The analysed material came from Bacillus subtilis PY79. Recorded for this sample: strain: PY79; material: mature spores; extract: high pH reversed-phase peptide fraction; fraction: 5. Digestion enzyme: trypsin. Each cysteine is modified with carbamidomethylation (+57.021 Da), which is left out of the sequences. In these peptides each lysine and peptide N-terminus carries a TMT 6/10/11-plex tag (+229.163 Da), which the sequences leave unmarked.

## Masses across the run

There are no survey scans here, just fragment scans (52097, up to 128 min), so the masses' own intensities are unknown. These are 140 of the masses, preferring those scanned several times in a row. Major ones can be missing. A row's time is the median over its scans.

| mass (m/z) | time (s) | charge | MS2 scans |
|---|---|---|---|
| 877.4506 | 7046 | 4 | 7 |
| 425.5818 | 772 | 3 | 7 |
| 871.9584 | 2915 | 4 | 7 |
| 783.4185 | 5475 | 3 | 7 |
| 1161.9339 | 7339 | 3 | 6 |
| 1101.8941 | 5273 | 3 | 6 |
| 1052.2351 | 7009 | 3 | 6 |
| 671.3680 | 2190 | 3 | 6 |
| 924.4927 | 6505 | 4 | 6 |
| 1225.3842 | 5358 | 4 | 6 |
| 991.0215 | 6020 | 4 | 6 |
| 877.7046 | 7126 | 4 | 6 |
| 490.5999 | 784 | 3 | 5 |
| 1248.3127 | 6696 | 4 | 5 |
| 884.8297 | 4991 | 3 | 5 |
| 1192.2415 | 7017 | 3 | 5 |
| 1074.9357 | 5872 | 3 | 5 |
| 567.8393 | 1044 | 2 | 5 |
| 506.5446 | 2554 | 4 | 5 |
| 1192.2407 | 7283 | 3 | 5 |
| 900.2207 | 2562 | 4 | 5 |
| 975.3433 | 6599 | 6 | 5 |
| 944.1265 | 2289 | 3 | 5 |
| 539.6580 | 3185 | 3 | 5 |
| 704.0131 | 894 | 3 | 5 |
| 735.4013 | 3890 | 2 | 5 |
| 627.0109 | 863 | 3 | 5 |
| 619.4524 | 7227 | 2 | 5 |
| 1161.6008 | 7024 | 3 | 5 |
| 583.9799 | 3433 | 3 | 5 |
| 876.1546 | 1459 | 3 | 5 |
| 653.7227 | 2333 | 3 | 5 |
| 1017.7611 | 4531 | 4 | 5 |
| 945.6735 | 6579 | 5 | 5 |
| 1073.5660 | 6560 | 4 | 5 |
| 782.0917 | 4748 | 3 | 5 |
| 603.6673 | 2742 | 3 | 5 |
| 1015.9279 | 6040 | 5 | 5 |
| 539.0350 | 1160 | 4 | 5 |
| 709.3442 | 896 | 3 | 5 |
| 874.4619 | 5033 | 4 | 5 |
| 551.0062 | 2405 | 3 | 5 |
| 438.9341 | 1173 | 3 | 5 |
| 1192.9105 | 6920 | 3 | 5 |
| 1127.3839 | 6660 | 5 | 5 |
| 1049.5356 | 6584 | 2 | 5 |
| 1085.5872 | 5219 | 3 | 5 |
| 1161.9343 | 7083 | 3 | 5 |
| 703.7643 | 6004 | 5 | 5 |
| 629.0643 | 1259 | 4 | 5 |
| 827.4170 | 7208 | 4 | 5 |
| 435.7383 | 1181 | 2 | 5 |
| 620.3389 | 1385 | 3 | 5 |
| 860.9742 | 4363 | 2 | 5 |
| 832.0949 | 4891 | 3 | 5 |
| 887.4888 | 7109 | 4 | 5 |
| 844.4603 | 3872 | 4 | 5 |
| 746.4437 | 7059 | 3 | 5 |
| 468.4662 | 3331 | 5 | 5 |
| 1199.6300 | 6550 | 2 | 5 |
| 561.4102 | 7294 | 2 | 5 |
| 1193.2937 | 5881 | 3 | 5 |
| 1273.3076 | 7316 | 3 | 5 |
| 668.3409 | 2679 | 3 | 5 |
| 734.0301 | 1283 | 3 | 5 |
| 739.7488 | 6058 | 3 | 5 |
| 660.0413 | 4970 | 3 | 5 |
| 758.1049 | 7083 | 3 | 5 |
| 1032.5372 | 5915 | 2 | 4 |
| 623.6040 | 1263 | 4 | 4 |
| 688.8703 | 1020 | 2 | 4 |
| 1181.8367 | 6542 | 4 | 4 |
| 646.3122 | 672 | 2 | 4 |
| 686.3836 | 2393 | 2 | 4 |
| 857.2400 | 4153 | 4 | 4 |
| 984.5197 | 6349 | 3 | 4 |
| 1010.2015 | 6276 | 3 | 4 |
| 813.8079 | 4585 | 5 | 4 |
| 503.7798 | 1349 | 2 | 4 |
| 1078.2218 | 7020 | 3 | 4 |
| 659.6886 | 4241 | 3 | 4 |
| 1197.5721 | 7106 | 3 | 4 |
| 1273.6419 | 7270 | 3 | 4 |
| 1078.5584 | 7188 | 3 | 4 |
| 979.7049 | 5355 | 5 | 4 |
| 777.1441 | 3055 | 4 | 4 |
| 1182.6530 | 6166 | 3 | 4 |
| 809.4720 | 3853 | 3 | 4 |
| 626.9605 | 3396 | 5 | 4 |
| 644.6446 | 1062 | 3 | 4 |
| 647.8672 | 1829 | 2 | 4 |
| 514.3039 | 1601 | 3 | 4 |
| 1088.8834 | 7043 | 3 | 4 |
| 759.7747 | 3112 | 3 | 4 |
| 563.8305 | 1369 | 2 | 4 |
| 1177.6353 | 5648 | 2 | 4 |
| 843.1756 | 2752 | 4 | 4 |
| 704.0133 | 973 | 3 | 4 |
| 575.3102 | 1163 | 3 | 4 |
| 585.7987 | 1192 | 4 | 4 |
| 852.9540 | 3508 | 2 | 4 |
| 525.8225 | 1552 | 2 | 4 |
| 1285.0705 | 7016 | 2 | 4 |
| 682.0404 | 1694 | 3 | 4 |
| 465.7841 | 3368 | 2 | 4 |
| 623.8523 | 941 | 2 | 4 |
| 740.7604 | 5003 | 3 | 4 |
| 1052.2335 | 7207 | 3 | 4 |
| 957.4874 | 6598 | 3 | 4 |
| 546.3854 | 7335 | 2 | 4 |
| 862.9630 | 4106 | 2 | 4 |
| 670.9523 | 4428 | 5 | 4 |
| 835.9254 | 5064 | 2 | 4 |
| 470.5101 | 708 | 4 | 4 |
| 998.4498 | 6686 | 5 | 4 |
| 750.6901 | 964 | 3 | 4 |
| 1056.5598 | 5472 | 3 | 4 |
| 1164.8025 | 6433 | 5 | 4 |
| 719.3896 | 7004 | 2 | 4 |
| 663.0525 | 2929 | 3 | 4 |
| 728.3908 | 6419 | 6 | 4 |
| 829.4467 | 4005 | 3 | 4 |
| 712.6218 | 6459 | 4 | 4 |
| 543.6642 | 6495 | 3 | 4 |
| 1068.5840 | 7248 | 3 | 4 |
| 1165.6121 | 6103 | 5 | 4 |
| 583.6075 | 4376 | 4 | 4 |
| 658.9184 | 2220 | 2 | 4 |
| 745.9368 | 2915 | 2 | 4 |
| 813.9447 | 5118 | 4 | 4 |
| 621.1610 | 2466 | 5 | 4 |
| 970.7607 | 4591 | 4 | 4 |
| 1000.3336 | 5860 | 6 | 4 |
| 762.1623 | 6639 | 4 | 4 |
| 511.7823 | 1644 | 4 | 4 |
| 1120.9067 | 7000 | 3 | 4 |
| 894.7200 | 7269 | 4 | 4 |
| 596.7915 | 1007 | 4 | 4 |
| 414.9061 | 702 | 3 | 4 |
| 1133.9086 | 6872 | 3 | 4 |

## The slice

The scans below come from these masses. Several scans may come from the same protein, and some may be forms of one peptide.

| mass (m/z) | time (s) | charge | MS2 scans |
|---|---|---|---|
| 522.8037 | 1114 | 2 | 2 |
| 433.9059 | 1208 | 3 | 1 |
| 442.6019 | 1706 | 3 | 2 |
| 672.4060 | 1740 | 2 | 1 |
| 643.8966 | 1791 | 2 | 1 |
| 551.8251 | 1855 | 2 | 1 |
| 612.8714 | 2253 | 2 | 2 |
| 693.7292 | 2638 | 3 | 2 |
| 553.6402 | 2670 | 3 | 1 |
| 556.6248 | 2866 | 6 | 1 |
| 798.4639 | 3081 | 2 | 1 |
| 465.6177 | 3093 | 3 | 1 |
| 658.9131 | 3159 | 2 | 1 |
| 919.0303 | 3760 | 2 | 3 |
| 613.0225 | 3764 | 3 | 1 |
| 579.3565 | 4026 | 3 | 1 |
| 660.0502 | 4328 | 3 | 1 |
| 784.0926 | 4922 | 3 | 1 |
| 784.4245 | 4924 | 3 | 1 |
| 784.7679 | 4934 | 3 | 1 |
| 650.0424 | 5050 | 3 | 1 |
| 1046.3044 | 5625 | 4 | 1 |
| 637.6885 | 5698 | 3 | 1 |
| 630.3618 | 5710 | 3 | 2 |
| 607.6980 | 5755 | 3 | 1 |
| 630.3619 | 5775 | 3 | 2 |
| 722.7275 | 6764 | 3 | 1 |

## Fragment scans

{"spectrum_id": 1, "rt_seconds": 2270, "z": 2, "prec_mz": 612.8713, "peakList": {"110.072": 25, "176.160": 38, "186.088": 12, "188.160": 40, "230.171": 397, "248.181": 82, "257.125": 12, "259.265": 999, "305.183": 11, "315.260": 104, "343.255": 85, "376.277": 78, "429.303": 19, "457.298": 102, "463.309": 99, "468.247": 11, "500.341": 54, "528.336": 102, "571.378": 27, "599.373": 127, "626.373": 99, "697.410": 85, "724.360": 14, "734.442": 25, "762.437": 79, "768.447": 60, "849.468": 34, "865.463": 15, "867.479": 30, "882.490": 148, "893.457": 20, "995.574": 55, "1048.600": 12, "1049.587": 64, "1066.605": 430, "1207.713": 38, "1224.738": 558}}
Candidate: INAAYSK
Est. probability: 99%
From: Polyisoprenyl-teichoic acid--peptidoglycan teichoic acid transferase TagV (tagV, P96499)
Interpreted peaks:
1224.738	prec
230.171	whole tag
882.490	y6
599.373	b4
315.260	a1
528.336	b3
457.298	b2
626.373	y3
463.309	y2
343.255	b1
697.410	y4
762.437	b5
376.277	y1
768.447	y5
500.341	a3
849.468	b6
571.378	a4
734.442	a5
429.303	a2
865.463	y6-NH3
257.125	internal NAA

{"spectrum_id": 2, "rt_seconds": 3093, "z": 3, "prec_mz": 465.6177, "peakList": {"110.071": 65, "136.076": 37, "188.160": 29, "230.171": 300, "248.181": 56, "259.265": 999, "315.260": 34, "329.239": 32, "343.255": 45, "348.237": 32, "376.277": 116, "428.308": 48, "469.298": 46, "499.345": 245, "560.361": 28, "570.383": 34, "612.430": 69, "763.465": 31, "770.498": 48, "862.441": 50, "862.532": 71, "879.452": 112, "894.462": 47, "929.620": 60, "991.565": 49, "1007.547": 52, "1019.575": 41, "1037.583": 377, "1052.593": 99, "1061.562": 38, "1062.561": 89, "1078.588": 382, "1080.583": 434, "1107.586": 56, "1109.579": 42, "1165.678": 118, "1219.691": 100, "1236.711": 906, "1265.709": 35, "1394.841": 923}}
Candidate: none found

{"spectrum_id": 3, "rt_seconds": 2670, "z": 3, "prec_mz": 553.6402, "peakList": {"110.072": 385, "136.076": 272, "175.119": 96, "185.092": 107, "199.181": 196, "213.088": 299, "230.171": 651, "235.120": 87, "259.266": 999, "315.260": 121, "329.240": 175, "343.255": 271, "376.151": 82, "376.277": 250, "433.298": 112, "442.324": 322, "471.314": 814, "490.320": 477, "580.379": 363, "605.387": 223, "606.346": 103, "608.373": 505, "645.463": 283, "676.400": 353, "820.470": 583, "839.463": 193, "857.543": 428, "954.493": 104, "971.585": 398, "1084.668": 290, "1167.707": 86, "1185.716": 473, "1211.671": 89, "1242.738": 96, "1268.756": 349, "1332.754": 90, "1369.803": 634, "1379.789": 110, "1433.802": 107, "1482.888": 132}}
Candidate: IQHPDYWNK
Est. probability: 99%
From: Spore germination protein B3 (gerBC, P39571)
Interpreted peaks:
471.314	b2
230.171	whole tag
608.373	b3
490.320	y2
110.072	Imm-H
580.379	a3
676.400	y3
136.076	Imm-Y
343.255	b1
376.277	y1
839.463	y4
315.260	a1
954.493	y5
376.151	internal PDY

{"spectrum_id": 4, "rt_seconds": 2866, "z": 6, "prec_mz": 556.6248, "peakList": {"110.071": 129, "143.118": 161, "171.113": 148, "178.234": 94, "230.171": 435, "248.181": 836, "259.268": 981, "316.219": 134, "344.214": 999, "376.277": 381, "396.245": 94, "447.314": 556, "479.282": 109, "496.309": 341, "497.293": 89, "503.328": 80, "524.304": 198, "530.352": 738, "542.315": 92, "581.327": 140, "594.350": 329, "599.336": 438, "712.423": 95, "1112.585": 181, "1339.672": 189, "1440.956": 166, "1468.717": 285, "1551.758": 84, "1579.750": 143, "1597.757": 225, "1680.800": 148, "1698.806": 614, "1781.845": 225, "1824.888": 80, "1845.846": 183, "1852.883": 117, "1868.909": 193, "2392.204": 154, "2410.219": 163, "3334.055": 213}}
Candidate: no confident match

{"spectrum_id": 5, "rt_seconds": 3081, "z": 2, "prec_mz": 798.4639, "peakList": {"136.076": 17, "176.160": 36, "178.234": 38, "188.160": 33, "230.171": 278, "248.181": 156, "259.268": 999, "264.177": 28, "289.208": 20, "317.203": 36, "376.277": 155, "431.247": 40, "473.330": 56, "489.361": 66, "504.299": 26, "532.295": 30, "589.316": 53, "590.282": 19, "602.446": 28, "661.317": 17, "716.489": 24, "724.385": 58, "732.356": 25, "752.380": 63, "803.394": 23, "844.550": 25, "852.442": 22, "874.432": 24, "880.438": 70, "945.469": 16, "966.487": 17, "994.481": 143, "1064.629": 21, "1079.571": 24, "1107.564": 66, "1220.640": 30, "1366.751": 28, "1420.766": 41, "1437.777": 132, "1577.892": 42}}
Candidate: SNTGYQNLLK
Est. probability: 99%
From: DNA polymerase III subunit alpha (dnaE, O34623)
Interpreted peaks:
230.171	whole tag
376.277	y1
994.481	b7
880.438	b6
489.361	y2
1107.564	b8
752.380	b5
724.385	a5
589.316	b4
431.247	b2
317.203	b1
532.295	b3
1220.640	b9
602.446	y3
844.550	y5
1079.571	a8
716.489	y4
852.442	a6
1064.629	y7
289.208	a1
966.487	a7
136.076	Imm-Y
Likely also present: ACEAAAAAFGAK/2 at m/z 798.43, with b3 590.282, b4 661.317, b5 732.356, b6 803.394, b7 874.432, b8 945.469

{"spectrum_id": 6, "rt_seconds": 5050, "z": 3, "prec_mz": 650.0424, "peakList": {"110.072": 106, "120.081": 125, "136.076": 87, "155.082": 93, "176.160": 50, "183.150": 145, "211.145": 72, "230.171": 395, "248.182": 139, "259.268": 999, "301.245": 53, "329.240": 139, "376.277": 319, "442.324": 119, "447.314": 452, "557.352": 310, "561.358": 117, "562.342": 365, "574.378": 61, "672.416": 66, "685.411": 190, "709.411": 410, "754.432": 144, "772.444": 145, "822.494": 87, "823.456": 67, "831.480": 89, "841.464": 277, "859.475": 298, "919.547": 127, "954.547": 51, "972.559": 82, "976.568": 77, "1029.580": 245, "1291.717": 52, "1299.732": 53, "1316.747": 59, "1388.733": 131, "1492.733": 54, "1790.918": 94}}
Candidate: VIDQSSLGPLFDAK
Est. probability: 99%
From: Octanoyl-[GcvH]:protein N-octanoyltransferase (lipL, P39648)
Interpreted peaks:
447.314	y2
709.411	y4
230.171	whole tag
562.342	y3
376.277	y1
557.352	b3
859.475	b6
841.464	b6-H2O
1029.580	b8
685.411	b4
772.444	b5
183.150	internal PL-CO
754.432	b5-H2O
329.240	b1
919.547	y6
120.081	Imm-F
442.324	b2
155.082	internal GP
831.480	a6
822.494	y5
972.559	b7
976.568	y7
211.145	internal PL
301.245	a1
954.547	b7-H2O

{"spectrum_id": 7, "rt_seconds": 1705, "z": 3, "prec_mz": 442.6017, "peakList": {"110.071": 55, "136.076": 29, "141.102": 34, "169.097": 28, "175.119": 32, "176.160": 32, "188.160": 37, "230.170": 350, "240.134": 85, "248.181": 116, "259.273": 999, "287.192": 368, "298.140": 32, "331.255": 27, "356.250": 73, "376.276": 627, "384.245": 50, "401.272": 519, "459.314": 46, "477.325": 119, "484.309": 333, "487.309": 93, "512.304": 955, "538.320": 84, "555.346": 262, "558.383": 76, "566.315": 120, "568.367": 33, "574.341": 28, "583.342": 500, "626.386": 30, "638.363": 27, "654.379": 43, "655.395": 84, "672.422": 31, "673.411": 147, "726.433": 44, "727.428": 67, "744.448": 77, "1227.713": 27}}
Candidate: GPQAANVT[Dehydrated]K
Est. probability: 70%
From: Cold shock protein CspB (cspB, P32081), if the peptide is right
Interpreted peaks:
512.304	b3
376.276	y1
583.342	b4
287.192	b1
230.170	whole tag
484.309	a3
555.346	a4
566.315	b4-NH3
655.395	y4-NH3
558.383	y3
356.250	a2
384.245	b2
459.314	y2
726.433	y5-NH3
654.379	b5
672.422	y4
626.386	a5

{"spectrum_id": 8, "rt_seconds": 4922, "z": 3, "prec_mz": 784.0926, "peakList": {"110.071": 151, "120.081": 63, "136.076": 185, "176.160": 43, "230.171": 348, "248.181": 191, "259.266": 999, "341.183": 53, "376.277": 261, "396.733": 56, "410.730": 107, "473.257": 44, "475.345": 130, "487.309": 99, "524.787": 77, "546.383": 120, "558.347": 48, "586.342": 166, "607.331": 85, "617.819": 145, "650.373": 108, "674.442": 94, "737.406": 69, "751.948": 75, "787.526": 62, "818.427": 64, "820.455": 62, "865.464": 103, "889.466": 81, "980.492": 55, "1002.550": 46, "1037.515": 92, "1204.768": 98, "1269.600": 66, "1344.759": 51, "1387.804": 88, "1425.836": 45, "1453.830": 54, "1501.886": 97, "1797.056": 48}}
Candidate: ASVYSQN[Deamidated]GYSYLIQAVK
Est. probability: 99%
From: Spore germination protein B3 (gerBC, P39571)
Interpreted peaks:
230.171	whole tag
376.277	y1
136.076	Imm-Y
475.345	y2
546.383	y3
650.373	b4
865.464	b6
487.309	b3
674.442	y4
1037.515	b8
737.406	b5
1269.600	b10-H2O
787.526	y5
980.492	b7

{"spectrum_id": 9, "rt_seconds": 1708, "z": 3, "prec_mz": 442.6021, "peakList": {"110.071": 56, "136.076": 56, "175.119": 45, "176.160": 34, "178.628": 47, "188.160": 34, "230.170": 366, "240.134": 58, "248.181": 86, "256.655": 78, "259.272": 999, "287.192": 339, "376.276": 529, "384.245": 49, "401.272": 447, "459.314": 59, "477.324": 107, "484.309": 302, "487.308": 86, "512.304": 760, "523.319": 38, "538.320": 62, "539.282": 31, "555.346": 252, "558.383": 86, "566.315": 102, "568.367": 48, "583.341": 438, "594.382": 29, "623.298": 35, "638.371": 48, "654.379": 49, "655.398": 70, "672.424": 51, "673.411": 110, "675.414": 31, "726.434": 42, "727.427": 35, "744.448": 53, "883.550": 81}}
Candidate: GPQAANVT[Dehydrated]K
Est. probability: 75%
From: Cold shock protein CspB (cspB, P32081), if the peptide is right
Interpreted peaks:
512.304	b3
376.276	y1
583.341	b4
230.170	whole tag
287.192	b1
484.309	a3
555.346	a4
566.315	b4-NH3
558.383	y3
655.398	y4-NH3
459.314	y2
672.424	y4
384.245	b2
654.379	b5
726.434	y5-NH3

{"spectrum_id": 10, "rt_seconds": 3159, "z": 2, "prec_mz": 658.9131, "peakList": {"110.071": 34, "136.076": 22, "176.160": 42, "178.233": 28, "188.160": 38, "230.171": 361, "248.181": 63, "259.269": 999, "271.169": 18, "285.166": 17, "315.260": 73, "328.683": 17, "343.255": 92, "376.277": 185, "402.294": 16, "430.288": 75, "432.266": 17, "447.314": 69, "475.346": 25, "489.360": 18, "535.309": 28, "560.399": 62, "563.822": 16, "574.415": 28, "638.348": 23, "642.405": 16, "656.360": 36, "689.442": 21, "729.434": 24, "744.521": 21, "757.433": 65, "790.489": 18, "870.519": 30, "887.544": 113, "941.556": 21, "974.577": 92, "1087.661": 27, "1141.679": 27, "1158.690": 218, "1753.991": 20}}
Candidate: LSPTELAK
Est. probability: 99%
From: HTH-type transcriptional repressor YetL (yetL, O31541)
Interpreted peaks:
230.171	whole tag
376.277	y1
887.544	y6
343.255	b1
974.577	y7
430.288	b2
315.260	a1
447.314	y2
757.433	b5
560.399	y3
870.519	b6
729.434	a5
941.556	b7
689.442	y4
790.489	y5
402.294	a2

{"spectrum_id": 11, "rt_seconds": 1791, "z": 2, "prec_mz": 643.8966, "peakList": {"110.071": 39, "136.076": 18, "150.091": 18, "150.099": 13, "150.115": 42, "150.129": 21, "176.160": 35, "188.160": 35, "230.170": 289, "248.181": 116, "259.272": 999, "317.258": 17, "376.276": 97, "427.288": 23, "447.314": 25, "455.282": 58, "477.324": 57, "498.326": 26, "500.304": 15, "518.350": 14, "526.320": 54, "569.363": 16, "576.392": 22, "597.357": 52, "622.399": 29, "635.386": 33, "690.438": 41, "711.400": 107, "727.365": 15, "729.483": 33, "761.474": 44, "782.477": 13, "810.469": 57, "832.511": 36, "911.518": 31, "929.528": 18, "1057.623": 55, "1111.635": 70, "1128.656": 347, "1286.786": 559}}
Candidate: PQAANVTK
Est. probability: 99%
From: Cold shock protein CspB (cspB, P32081)
Interpreted peaks:
1286.786	prec
230.170	whole tag
711.400	b5
376.276	y1
455.282	b2
477.324	y2
810.469	b6
526.320	b3
597.357	b4
761.474	y5
690.438	y4
832.511	y6
635.386	prec-NH3 2+
911.518	b7
498.326	a3
427.288	a2
576.392	y3
569.363	a4
782.477	a6

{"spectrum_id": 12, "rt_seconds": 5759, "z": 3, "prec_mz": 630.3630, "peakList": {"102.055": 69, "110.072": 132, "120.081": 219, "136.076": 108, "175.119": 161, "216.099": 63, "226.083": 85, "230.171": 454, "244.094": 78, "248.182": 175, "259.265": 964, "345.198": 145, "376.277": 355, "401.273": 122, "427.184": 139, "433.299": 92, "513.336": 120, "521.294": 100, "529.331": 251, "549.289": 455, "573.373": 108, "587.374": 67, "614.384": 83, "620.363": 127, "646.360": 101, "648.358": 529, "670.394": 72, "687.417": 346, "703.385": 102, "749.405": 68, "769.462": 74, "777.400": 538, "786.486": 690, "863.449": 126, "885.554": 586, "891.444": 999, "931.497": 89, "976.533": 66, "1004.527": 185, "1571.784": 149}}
Candidate: DGFVENIVVNTALLR
Est. probability: 99%
From: Stage V sporulation protein AF (spoVAF, P31845)
Interpreted peaks:
891.444	b6
786.486	y7
885.554	y8
777.400	b5
648.358	b4
549.289	b3
230.171	whole tag
687.417	y6
120.081	Imm-F
1004.527	b7
175.119	y1
345.198	b1
620.363	a4
863.449	a6
573.373	y5
521.294	a3
226.083	internal EN-H2O
244.094	internal EN
769.462	y7-NH3
670.394	y6-NH3
102.055	Imm-E
749.405	a5
976.533	a7
216.099	internal NT

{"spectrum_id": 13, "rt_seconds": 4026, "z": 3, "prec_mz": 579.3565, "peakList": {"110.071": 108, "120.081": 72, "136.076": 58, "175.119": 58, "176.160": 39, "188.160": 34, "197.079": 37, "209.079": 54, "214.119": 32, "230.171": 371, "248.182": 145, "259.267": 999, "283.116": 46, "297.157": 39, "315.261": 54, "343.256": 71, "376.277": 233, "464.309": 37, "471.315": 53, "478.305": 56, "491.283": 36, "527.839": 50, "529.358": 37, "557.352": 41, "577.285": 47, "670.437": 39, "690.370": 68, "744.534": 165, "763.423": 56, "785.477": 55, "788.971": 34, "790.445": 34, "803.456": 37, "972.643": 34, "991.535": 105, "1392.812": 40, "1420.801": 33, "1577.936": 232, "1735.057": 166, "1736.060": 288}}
Candidate: LQYELDVIKR selected as M+1
Est. probability: 99%
From: DNA polymerase III subunit alpha (dnaE, O34623)
Interpreted peaks:
230.171	whole tag
1736.060	prec iso1
1735.057	prec
744.534	y4
991.535	b6
343.256	b1
136.076	Imm-Y
175.119	y1
763.423	b4
315.261	a1
471.315	b2
1392.812	y9
972.643	y6

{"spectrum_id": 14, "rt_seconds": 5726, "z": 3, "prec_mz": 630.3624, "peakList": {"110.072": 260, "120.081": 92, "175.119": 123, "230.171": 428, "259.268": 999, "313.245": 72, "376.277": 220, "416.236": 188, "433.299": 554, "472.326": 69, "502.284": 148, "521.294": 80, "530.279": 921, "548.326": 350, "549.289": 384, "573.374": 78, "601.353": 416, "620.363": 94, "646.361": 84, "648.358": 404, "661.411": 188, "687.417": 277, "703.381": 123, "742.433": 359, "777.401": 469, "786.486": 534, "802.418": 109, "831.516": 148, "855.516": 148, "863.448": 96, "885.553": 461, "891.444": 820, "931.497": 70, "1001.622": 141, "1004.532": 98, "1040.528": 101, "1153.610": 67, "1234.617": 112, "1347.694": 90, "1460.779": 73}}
The same precursor as scan 12. Shared peaks include scan 12's b5, b6, b7, y1, y5, y6, y7 and y8.
Candidate: DGFVENIVVNTALLR
Est. probability: 99%
From: Stage V sporulation protein AF (spoVAF, P31845)
Interpreted peaks:
891.444	b6
786.486	y7
777.401	b5
885.553	y8
230.171	whole tag
648.358	b4
549.289	b3
548.326	y10-NH3 2+
687.417	y6
175.119	y1
1004.532	b7
863.448	a6
620.363	a4
120.081	Imm-F
521.294	a3
573.374	y5
472.326	y4

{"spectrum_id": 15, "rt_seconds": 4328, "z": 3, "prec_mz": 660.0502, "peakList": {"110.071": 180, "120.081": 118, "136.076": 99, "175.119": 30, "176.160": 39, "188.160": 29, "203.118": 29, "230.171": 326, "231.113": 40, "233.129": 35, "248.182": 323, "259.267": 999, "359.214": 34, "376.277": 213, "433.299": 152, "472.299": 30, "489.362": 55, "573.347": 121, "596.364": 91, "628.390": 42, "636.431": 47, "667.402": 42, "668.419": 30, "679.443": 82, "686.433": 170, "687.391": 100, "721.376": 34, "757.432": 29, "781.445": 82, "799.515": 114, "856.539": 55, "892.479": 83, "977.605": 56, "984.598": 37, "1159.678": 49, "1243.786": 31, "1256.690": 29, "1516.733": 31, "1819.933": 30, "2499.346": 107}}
Candidate: EITLLGQNVNAYGK
Est. probability: 99%
From: tRNA-2-methylthio-N(6)-dimethylallyladenosine synthase (miaB, O31778)
Interpreted peaks:
230.171	whole tag
376.277	y1
686.433	b4
433.299	y2
573.347	b3
799.515	b5
136.076	Imm-Y
596.364	y3
781.445	y5
856.539	b6
667.402	y4
984.598	b7
359.214	b1
472.299	b2
668.419	b4-H2O

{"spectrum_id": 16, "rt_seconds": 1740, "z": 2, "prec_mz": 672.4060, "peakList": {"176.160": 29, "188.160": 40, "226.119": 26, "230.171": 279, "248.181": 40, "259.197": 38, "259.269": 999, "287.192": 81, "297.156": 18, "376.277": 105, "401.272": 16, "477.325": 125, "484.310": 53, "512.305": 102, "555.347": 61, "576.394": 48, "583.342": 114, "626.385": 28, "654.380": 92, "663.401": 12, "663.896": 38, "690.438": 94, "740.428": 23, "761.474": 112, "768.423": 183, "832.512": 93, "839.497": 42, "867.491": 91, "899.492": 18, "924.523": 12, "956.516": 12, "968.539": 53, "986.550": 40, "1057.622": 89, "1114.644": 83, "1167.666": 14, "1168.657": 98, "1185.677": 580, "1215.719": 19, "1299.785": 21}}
Relative to scan 11, the neutral mass is about 57.02 Da heavier. Shared peaks include scan 11's y1, y2, y3, y4, y5 and y6. Moved by the same mass: that scan's b2 to 512.305 (b3 here), b3 to 583.342 (b4 here), b4 to 654.380 (b5 here), b5 to 768.423 (b6 here), b6 to 867.491 (b7 here).
Candidate: GPQAANVTK
Est. probability: 99%
From: Cold shock protein CspB (cspB, P32081)
Interpreted peaks:
230.171	whole tag
768.423	b6
477.325	y2
583.342	b4
761.474	y5
376.277	y1
512.305	b3
690.438	y4
832.512	y6
654.380	b5
867.491	b7
1057.622	y8
287.192	b1
555.347	a4
968.539	b8
484.310	a3
576.394	y3
839.497	a7
663.896	prec-NH3 2+
259.197	a1
626.385	a5
740.428	a6
297.156	internal PQA
663.401	prec-H2O 2+

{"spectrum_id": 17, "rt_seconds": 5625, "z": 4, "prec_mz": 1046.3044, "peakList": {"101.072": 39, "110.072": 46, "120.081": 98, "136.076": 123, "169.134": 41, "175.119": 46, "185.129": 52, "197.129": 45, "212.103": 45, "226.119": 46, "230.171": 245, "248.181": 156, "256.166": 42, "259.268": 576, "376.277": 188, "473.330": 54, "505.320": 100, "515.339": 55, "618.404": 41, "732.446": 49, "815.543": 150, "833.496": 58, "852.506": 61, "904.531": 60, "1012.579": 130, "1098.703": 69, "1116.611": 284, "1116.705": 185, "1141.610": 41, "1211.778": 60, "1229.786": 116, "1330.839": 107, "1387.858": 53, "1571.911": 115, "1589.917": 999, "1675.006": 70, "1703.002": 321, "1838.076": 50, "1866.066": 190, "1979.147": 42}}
Candidate: KIDTLSITGSDLYLGPNNTYYFEPDATNLEK selected as M+2
Est. probability: 70%
Also possible: KIDTLSITGSDLYLGPNN[Deamidated]TYYFEPDATNLEK selected as M+1 (15%); KIDTLSITGSDLYLGPN[Deamidated]NTYYFEPDATNLEK selected as M+1 (15%)
From: Polyisoprenyl-teichoic acid--peptidoglycan teichoic acid transferase TagV (tagV, P96499)
Interpreted peaks for the leading candidate:
1589.917	b11
1703.002	b12
1116.611	y8
230.171	whole tag
1866.066	b13
376.277	y1
1116.705	b6
815.543	b3
136.076	Imm-Y
1229.786	b7
1571.911	b11-H2O
1330.839	b8
505.320	y2
120.081	Imm-F
1675.006	a12
1098.703	b6-H2O
1211.778	b7-H2O
904.531	y6
833.496	y5
515.339	b5 2+
1387.858	b9
1838.076	a13
732.446	y4
212.103	internal PN
1979.147	b14
618.404	y3

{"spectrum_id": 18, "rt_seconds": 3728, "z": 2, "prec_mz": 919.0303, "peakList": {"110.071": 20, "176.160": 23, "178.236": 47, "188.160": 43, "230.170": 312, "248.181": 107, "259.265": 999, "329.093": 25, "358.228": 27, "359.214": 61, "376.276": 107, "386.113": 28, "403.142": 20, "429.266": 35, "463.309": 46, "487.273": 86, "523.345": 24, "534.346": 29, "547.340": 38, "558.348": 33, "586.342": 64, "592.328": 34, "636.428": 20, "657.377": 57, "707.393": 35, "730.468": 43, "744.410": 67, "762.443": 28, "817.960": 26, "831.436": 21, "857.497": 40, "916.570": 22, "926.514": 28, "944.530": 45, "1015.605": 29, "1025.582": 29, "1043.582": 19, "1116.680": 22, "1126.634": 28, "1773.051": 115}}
Candidate: EQVASLSVM[Oxidation]IASK
Est. probability: 99%
From: ATP synthase subunit b (atpF, P37814)
Interpreted peaks:
230.170	whole tag
376.276	y1
487.273	b2
744.410	b5
586.342	b3
359.214	b1
657.377	b4
463.309	y2
944.530	b7
730.468	y5-CH4SO
857.497	b6
558.348	a3
534.346	y3
1025.582	b8-H2O
926.514	b7-H2O
1126.634	b9-CH4SO
916.570	y7-CH4SO
1116.680	y9-CH4SO

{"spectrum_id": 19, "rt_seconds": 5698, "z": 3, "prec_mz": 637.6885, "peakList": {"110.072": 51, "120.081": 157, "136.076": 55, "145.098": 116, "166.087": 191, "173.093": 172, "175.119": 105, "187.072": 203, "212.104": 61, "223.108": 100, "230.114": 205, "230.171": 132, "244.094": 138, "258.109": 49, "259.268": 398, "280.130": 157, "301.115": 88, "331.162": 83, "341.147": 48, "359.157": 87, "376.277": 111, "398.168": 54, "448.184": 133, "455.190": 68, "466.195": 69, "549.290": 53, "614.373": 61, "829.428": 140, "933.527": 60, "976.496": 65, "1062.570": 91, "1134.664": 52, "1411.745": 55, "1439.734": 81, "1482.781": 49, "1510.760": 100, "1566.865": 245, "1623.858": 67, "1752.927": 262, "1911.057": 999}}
Candidate: DGFVENIVVNTALLR, carrying a sodium ion in place of a proton (+21.982 Da) at an undetermined site
Est. probability: 25%
From: Stage V sporulation protein AF (spoVAF, P31845), if the peptide is right
Interpreted peaks:
1911.057	prec
1566.865	y14
120.081	Imm-F
230.171	whole tag
175.119	y1
1510.760	b12
1439.734	b11
1623.858	b13
1411.745	a11
549.290	b3
1482.781	a12

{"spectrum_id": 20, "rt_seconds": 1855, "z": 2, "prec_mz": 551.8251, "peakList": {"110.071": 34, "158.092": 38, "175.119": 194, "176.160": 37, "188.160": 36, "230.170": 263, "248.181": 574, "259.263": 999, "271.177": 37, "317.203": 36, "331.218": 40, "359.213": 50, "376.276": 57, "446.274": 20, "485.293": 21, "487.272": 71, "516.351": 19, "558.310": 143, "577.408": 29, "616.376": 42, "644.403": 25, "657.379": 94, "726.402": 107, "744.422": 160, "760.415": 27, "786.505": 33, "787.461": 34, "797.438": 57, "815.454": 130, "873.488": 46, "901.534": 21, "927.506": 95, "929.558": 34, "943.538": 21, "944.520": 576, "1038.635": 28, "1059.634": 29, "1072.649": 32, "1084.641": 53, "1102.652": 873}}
Candidate: EQAVSALR
Est. probability: 99%
From: ATP synthase subunit b (atpF, P37814)
Interpreted peaks:
230.170	whole tag
175.119	y1
558.310	b3
815.454	b6
726.402	b5-H2O
657.379	b4
487.272	b2
797.438	b6-H2O
359.213	b1
616.376	y6
331.218	a1
158.092	y1-NH3
271.177	y2-NH3
446.274	y4

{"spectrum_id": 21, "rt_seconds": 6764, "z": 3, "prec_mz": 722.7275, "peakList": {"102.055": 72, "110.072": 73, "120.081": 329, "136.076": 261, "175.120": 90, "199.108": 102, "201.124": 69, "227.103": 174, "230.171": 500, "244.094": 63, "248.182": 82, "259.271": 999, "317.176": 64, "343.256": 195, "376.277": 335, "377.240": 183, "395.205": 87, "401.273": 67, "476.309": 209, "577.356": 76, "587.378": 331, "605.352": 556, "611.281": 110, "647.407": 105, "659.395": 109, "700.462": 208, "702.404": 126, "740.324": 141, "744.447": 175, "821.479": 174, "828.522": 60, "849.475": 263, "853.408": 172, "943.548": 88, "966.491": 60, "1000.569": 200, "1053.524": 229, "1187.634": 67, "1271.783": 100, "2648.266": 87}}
Candidate: LPFLQDGISLLESEGYR
Est. probability: 99%
From: Octanoyl-[GcvH]:protein N-octanoyltransferase (lipL, P39648)
Interpreted peaks:
230.171	whole tag
587.378	b3
120.081	Imm-F
136.076	Imm-Y
1053.524	y9
700.462	b4
1000.569	b7
343.256	b1
853.408	y7
740.324	y6
611.281	y5
175.120	y1
943.548	b6
395.205	y3
102.055	Imm-E
828.522	b5
966.491	y8

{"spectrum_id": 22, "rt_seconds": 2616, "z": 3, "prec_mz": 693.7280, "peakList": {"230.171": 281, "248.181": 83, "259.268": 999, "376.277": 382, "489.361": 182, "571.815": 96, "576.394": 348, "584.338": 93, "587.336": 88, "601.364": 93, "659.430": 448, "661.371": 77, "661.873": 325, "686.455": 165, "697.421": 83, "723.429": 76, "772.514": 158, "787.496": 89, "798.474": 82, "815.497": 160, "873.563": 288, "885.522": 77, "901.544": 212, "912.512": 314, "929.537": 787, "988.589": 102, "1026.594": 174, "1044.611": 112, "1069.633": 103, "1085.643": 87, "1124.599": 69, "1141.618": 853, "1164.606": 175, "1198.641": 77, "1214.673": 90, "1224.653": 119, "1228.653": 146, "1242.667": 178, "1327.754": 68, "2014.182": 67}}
Candidate: no confident match

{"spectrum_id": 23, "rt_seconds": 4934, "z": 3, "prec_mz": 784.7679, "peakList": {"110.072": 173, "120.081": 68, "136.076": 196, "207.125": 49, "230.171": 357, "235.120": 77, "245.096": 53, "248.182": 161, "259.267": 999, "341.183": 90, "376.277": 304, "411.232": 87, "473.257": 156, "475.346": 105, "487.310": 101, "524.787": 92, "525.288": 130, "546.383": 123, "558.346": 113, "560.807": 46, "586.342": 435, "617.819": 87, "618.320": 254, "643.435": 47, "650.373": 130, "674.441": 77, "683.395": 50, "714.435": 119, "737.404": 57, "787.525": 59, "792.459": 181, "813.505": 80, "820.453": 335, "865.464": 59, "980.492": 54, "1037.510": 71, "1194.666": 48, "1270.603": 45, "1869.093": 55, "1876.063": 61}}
Candidate: ASVYSQN[Deamidated]GYSYLIQAVK selected as M+2
Est. probability: 90%
From: Spore germination protein B3 (gerBC, P39571)
Interpreted peaks:
230.171	whole tag
376.277	y1
136.076	Imm-Y
650.373	b4
546.383	y3
475.346	y2
487.310	b3
674.441	y4
1037.510	b8
865.464	b6
787.525	y5
737.404	b5
980.492	b7

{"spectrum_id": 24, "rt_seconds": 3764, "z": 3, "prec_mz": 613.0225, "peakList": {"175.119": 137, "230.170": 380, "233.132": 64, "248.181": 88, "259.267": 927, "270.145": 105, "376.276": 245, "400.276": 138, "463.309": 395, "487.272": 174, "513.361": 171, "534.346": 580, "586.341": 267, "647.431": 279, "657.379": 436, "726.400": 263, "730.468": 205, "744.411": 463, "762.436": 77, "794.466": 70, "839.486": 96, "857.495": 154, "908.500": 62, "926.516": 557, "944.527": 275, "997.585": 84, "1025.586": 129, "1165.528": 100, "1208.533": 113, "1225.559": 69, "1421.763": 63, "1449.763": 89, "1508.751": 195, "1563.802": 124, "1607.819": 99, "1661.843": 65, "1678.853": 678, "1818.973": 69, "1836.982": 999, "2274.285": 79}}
The same neutral mass as scan 18, in a different charge state. Shared peaks include scan 18's b3, b4, b5, b6, b7, y1, y2 and y3.
Candidate: EQVASLSVM[Oxidation]IASK
Est. probability: 99%
From: ATP synthase subunit b (atpF, P37814)
Interpreted peaks:
534.346	y3
926.516	b7-H2O
744.411	b5
657.379	b4
463.309	y2
230.170	whole tag
647.431	y4
944.527	b7
586.341	b3
726.400	b5-H2O
376.276	y1
730.468	y5-CH4SO
487.272	b2
857.495	b6
1025.586	b8-H2O
839.486	b6-H2O
794.466	y5

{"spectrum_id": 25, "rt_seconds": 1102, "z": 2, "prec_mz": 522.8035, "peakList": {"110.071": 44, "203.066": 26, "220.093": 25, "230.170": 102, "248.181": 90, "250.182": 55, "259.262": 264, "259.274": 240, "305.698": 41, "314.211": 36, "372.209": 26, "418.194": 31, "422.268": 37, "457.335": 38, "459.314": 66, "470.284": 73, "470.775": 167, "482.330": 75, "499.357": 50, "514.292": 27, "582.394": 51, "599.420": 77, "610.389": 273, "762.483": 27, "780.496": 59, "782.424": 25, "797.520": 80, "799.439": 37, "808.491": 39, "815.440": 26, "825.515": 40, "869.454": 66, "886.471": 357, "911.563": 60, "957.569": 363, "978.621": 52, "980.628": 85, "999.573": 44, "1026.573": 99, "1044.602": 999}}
Candidate: LRQPTNS
Est. probability: 99%
From: Stage V sporulation protein AF (spoVAF, P31845)
Interpreted peaks:
1044.602	prec
610.389	b3-NH3
230.170	whole tag
797.520	a5
599.420	a3
482.330	b2-NH3
470.284	b6 2+
499.357	b2
825.515	b5
808.491	b5-NH3
418.194	y4
514.292	prec-NH3 2+
203.066	y2-NH3
220.093	y2

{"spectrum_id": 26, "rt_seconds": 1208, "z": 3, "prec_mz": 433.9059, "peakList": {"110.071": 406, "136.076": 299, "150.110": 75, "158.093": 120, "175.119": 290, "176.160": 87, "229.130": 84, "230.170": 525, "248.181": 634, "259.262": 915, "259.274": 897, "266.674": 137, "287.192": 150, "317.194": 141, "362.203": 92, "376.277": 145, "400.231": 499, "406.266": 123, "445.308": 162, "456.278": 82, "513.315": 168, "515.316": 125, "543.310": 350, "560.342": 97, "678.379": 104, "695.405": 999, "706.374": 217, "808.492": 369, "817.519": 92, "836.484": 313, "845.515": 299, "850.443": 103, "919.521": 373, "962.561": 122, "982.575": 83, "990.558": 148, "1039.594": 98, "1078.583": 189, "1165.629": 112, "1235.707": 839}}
Candidate: RSSYLM[Oxidation]AAR
Est. probability: 99%
From: Spore germination protein B3 (gerBC, P39571)
Interpreted peaks:
230.170	whole tag
400.231	y4-CH4SO
919.521	b6-CH4SO
808.492	a5
543.310	b3-NH3
836.484	b5
136.076	Imm-Y
175.119	y1
706.374	b4-NH3
513.315	y5-CH4SO
445.308	a2
990.558	b7-CH4SO
317.194	y3
158.093	y1-NH3
850.443	y8-CH4SO
560.342	b3
362.203	b4 2+
229.130	y2-NH3
456.278	b2-NH3

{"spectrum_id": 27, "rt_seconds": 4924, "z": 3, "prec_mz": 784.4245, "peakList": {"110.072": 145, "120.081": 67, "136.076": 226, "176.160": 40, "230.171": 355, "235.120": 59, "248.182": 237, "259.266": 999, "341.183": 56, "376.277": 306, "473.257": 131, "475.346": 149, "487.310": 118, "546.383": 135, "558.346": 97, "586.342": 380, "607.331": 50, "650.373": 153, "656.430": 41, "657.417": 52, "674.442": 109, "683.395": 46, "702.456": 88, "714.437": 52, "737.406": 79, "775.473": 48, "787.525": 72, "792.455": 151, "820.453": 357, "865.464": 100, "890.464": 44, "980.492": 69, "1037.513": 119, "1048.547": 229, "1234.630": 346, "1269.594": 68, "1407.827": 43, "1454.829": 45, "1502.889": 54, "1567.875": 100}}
Candidate: ASVYSQN[Deamidated]GYSYLIQAVK selected as M+1
Est. probability: 90%
From: Spore germination protein B3 (gerBC, P39571)
Interpreted peaks:
230.171	whole tag
376.277	y1
136.076	Imm-Y
650.373	b4
475.346	y2
546.383	y3
1037.513	b8
487.310	b3
674.442	y4
865.464	b6
737.406	b5
787.525	y5
980.492	b7
1269.594	b10-H2O
657.417	y4-NH3
656.430	y4-H2O

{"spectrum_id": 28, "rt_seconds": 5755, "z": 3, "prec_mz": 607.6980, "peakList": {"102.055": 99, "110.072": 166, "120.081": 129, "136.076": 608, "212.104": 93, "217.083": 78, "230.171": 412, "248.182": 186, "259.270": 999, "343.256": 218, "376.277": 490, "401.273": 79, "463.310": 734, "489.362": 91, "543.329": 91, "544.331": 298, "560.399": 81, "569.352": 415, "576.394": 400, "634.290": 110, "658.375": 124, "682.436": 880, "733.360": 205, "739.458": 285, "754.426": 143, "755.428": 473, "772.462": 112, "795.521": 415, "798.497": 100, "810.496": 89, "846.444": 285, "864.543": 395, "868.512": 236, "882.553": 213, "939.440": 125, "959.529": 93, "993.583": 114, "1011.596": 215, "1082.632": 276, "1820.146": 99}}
Candidate: LPELLSEAYLSK
Est. probability: 99%
From: tRNA-2-methylthio-N(6)-dimethylallyladenosine synthase (miaB, O31778)
Interpreted peaks:
682.436	b4
463.310	y2
136.076	Imm-Y
376.277	y1
795.521	b5
569.352	b3
230.171	whole tag
576.394	y3
864.543	b6-H2O
739.458	y4
1082.632	b8
343.256	b1
1011.596	b7
882.553	b6
993.583	b7-H2O
102.055	Imm-E
810.496	y5
217.083	internal SE

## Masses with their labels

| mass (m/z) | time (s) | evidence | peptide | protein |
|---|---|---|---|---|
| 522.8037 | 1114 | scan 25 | LRQPTNS | spoVAF |
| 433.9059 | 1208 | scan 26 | RSSYLM[Oxidation]AAR | gerBC |
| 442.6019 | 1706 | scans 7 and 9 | GPQAANVT[Dehydrated]K (uncertain) | cspB, if the peptide is right |
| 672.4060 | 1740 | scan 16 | GPQAANVTK | cspB |
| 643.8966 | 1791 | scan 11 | PQAANVTK | cspB |
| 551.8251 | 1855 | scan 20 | EQAVSALR | atpF |
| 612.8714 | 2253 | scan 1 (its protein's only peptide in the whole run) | INAAYSK | tagV (rests on one peptide) |
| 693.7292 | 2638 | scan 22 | unknown | - |
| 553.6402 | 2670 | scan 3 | IQHPDYWNK | gerBC |
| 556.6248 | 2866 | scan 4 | unknown | - |
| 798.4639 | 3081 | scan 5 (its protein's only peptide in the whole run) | SNTGYQNLLK | dnaE (rests on one peptide) |
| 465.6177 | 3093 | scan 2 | unknown | - |
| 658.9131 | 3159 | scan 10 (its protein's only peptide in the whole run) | LSPTELAK | yetL (rests on one peptide) |
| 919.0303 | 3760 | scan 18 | EQVASLSVM[Oxidation]IASK | atpF |
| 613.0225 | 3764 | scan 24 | EQVASLSVM[Oxidation]IASK | atpF |
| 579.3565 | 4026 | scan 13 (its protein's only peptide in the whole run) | LQYELDVIKR selected as M+1 | dnaE (rests on one peptide) |
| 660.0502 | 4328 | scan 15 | EITLLGQNVNAYGK | miaB |
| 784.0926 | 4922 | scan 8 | ASVYSQN[Deamidated]GYSYLIQAVK | gerBC |
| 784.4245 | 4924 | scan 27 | ASVYSQN[Deamidated]GYSYLIQAVK selected as M+1 | gerBC |
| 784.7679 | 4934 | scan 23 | ASVYSQN[Deamidated]GYSYLIQAVK selected as M+2 | gerBC |
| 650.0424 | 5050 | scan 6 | VIDQSSLGPLFDAK | lipL |
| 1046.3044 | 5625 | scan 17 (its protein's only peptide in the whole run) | KIDTLSITGSDLYLGPNNTYYFEPDATNLEK selected as M+2 (uncertain) | tagV (rests on one peptide) |
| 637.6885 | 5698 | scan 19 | DGFVENIVVNTALLR with a sodium ion in place of a proton (+21.982 Da) (unlocalised) (only a guess) | spoVAF, if the peptide is right |
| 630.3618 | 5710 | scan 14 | DGFVENIVVNTALLR | spoVAF |
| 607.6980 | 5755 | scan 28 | LPELLSEAYLSK | miaB |
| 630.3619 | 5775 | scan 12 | DGFVENIVVNTALLR | spoVAF |
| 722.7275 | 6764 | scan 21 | LPFLQDGISLLESEGYR | lipL |

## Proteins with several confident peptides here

- Scans 1 and 17: 2 peptides of Polyisoprenyl-teichoic acid--peptidoglycan teichoic acid transferase TagV (tagV, P96499). These scans cover residues 135-141 and 289-319 of its 391 residues.
- Scans 3, 8, 23, 26 and 27: 3 peptides of Spore germination protein B3 (gerBC, P39571). These scans cover residues 126-134, 179-195 and 336-344 of its 374 residues.
- Scans 5 and 13: 2 peptides of DNA polymerase III subunit alpha (dnaE, O34623). These scans cover residues 87-96 and 306-315 of its 1115 residues.
- Scans 6 and 21: 2 peptides of Octanoyl-[GcvH]:protein N-octanoyltransferase (lipL, P39648). These scans cover residues 16-29 and 69-85 of its 281 residues.
- Scans 11 and 16: 2 peptides of Cold shock protein CspB (cspB, P32081). These scans cover residues 57-65 of its 67 residues. Scans 7 and 9 may belong here too.
- Scans 12, 14 and 25: 2 peptides of Stage V sporulation protein AF (spoVAF, P31845). These scans cover residues 148-162 and 487-493 of its 493 residues. Scan 19 may belong here too.
- Scans 15 and 28: 2 peptides of tRNA-2-methylthio-N(6)-dimethylallyladenosine synthase (miaB, O31778). These scans cover residues 175-186 and 259-272 of its 509 residues.
- Scans 18, 20 and 24: 2 peptides of ATP synthase subunit b (atpF, P37814). These scans cover residues 124-144 of its 170 residues.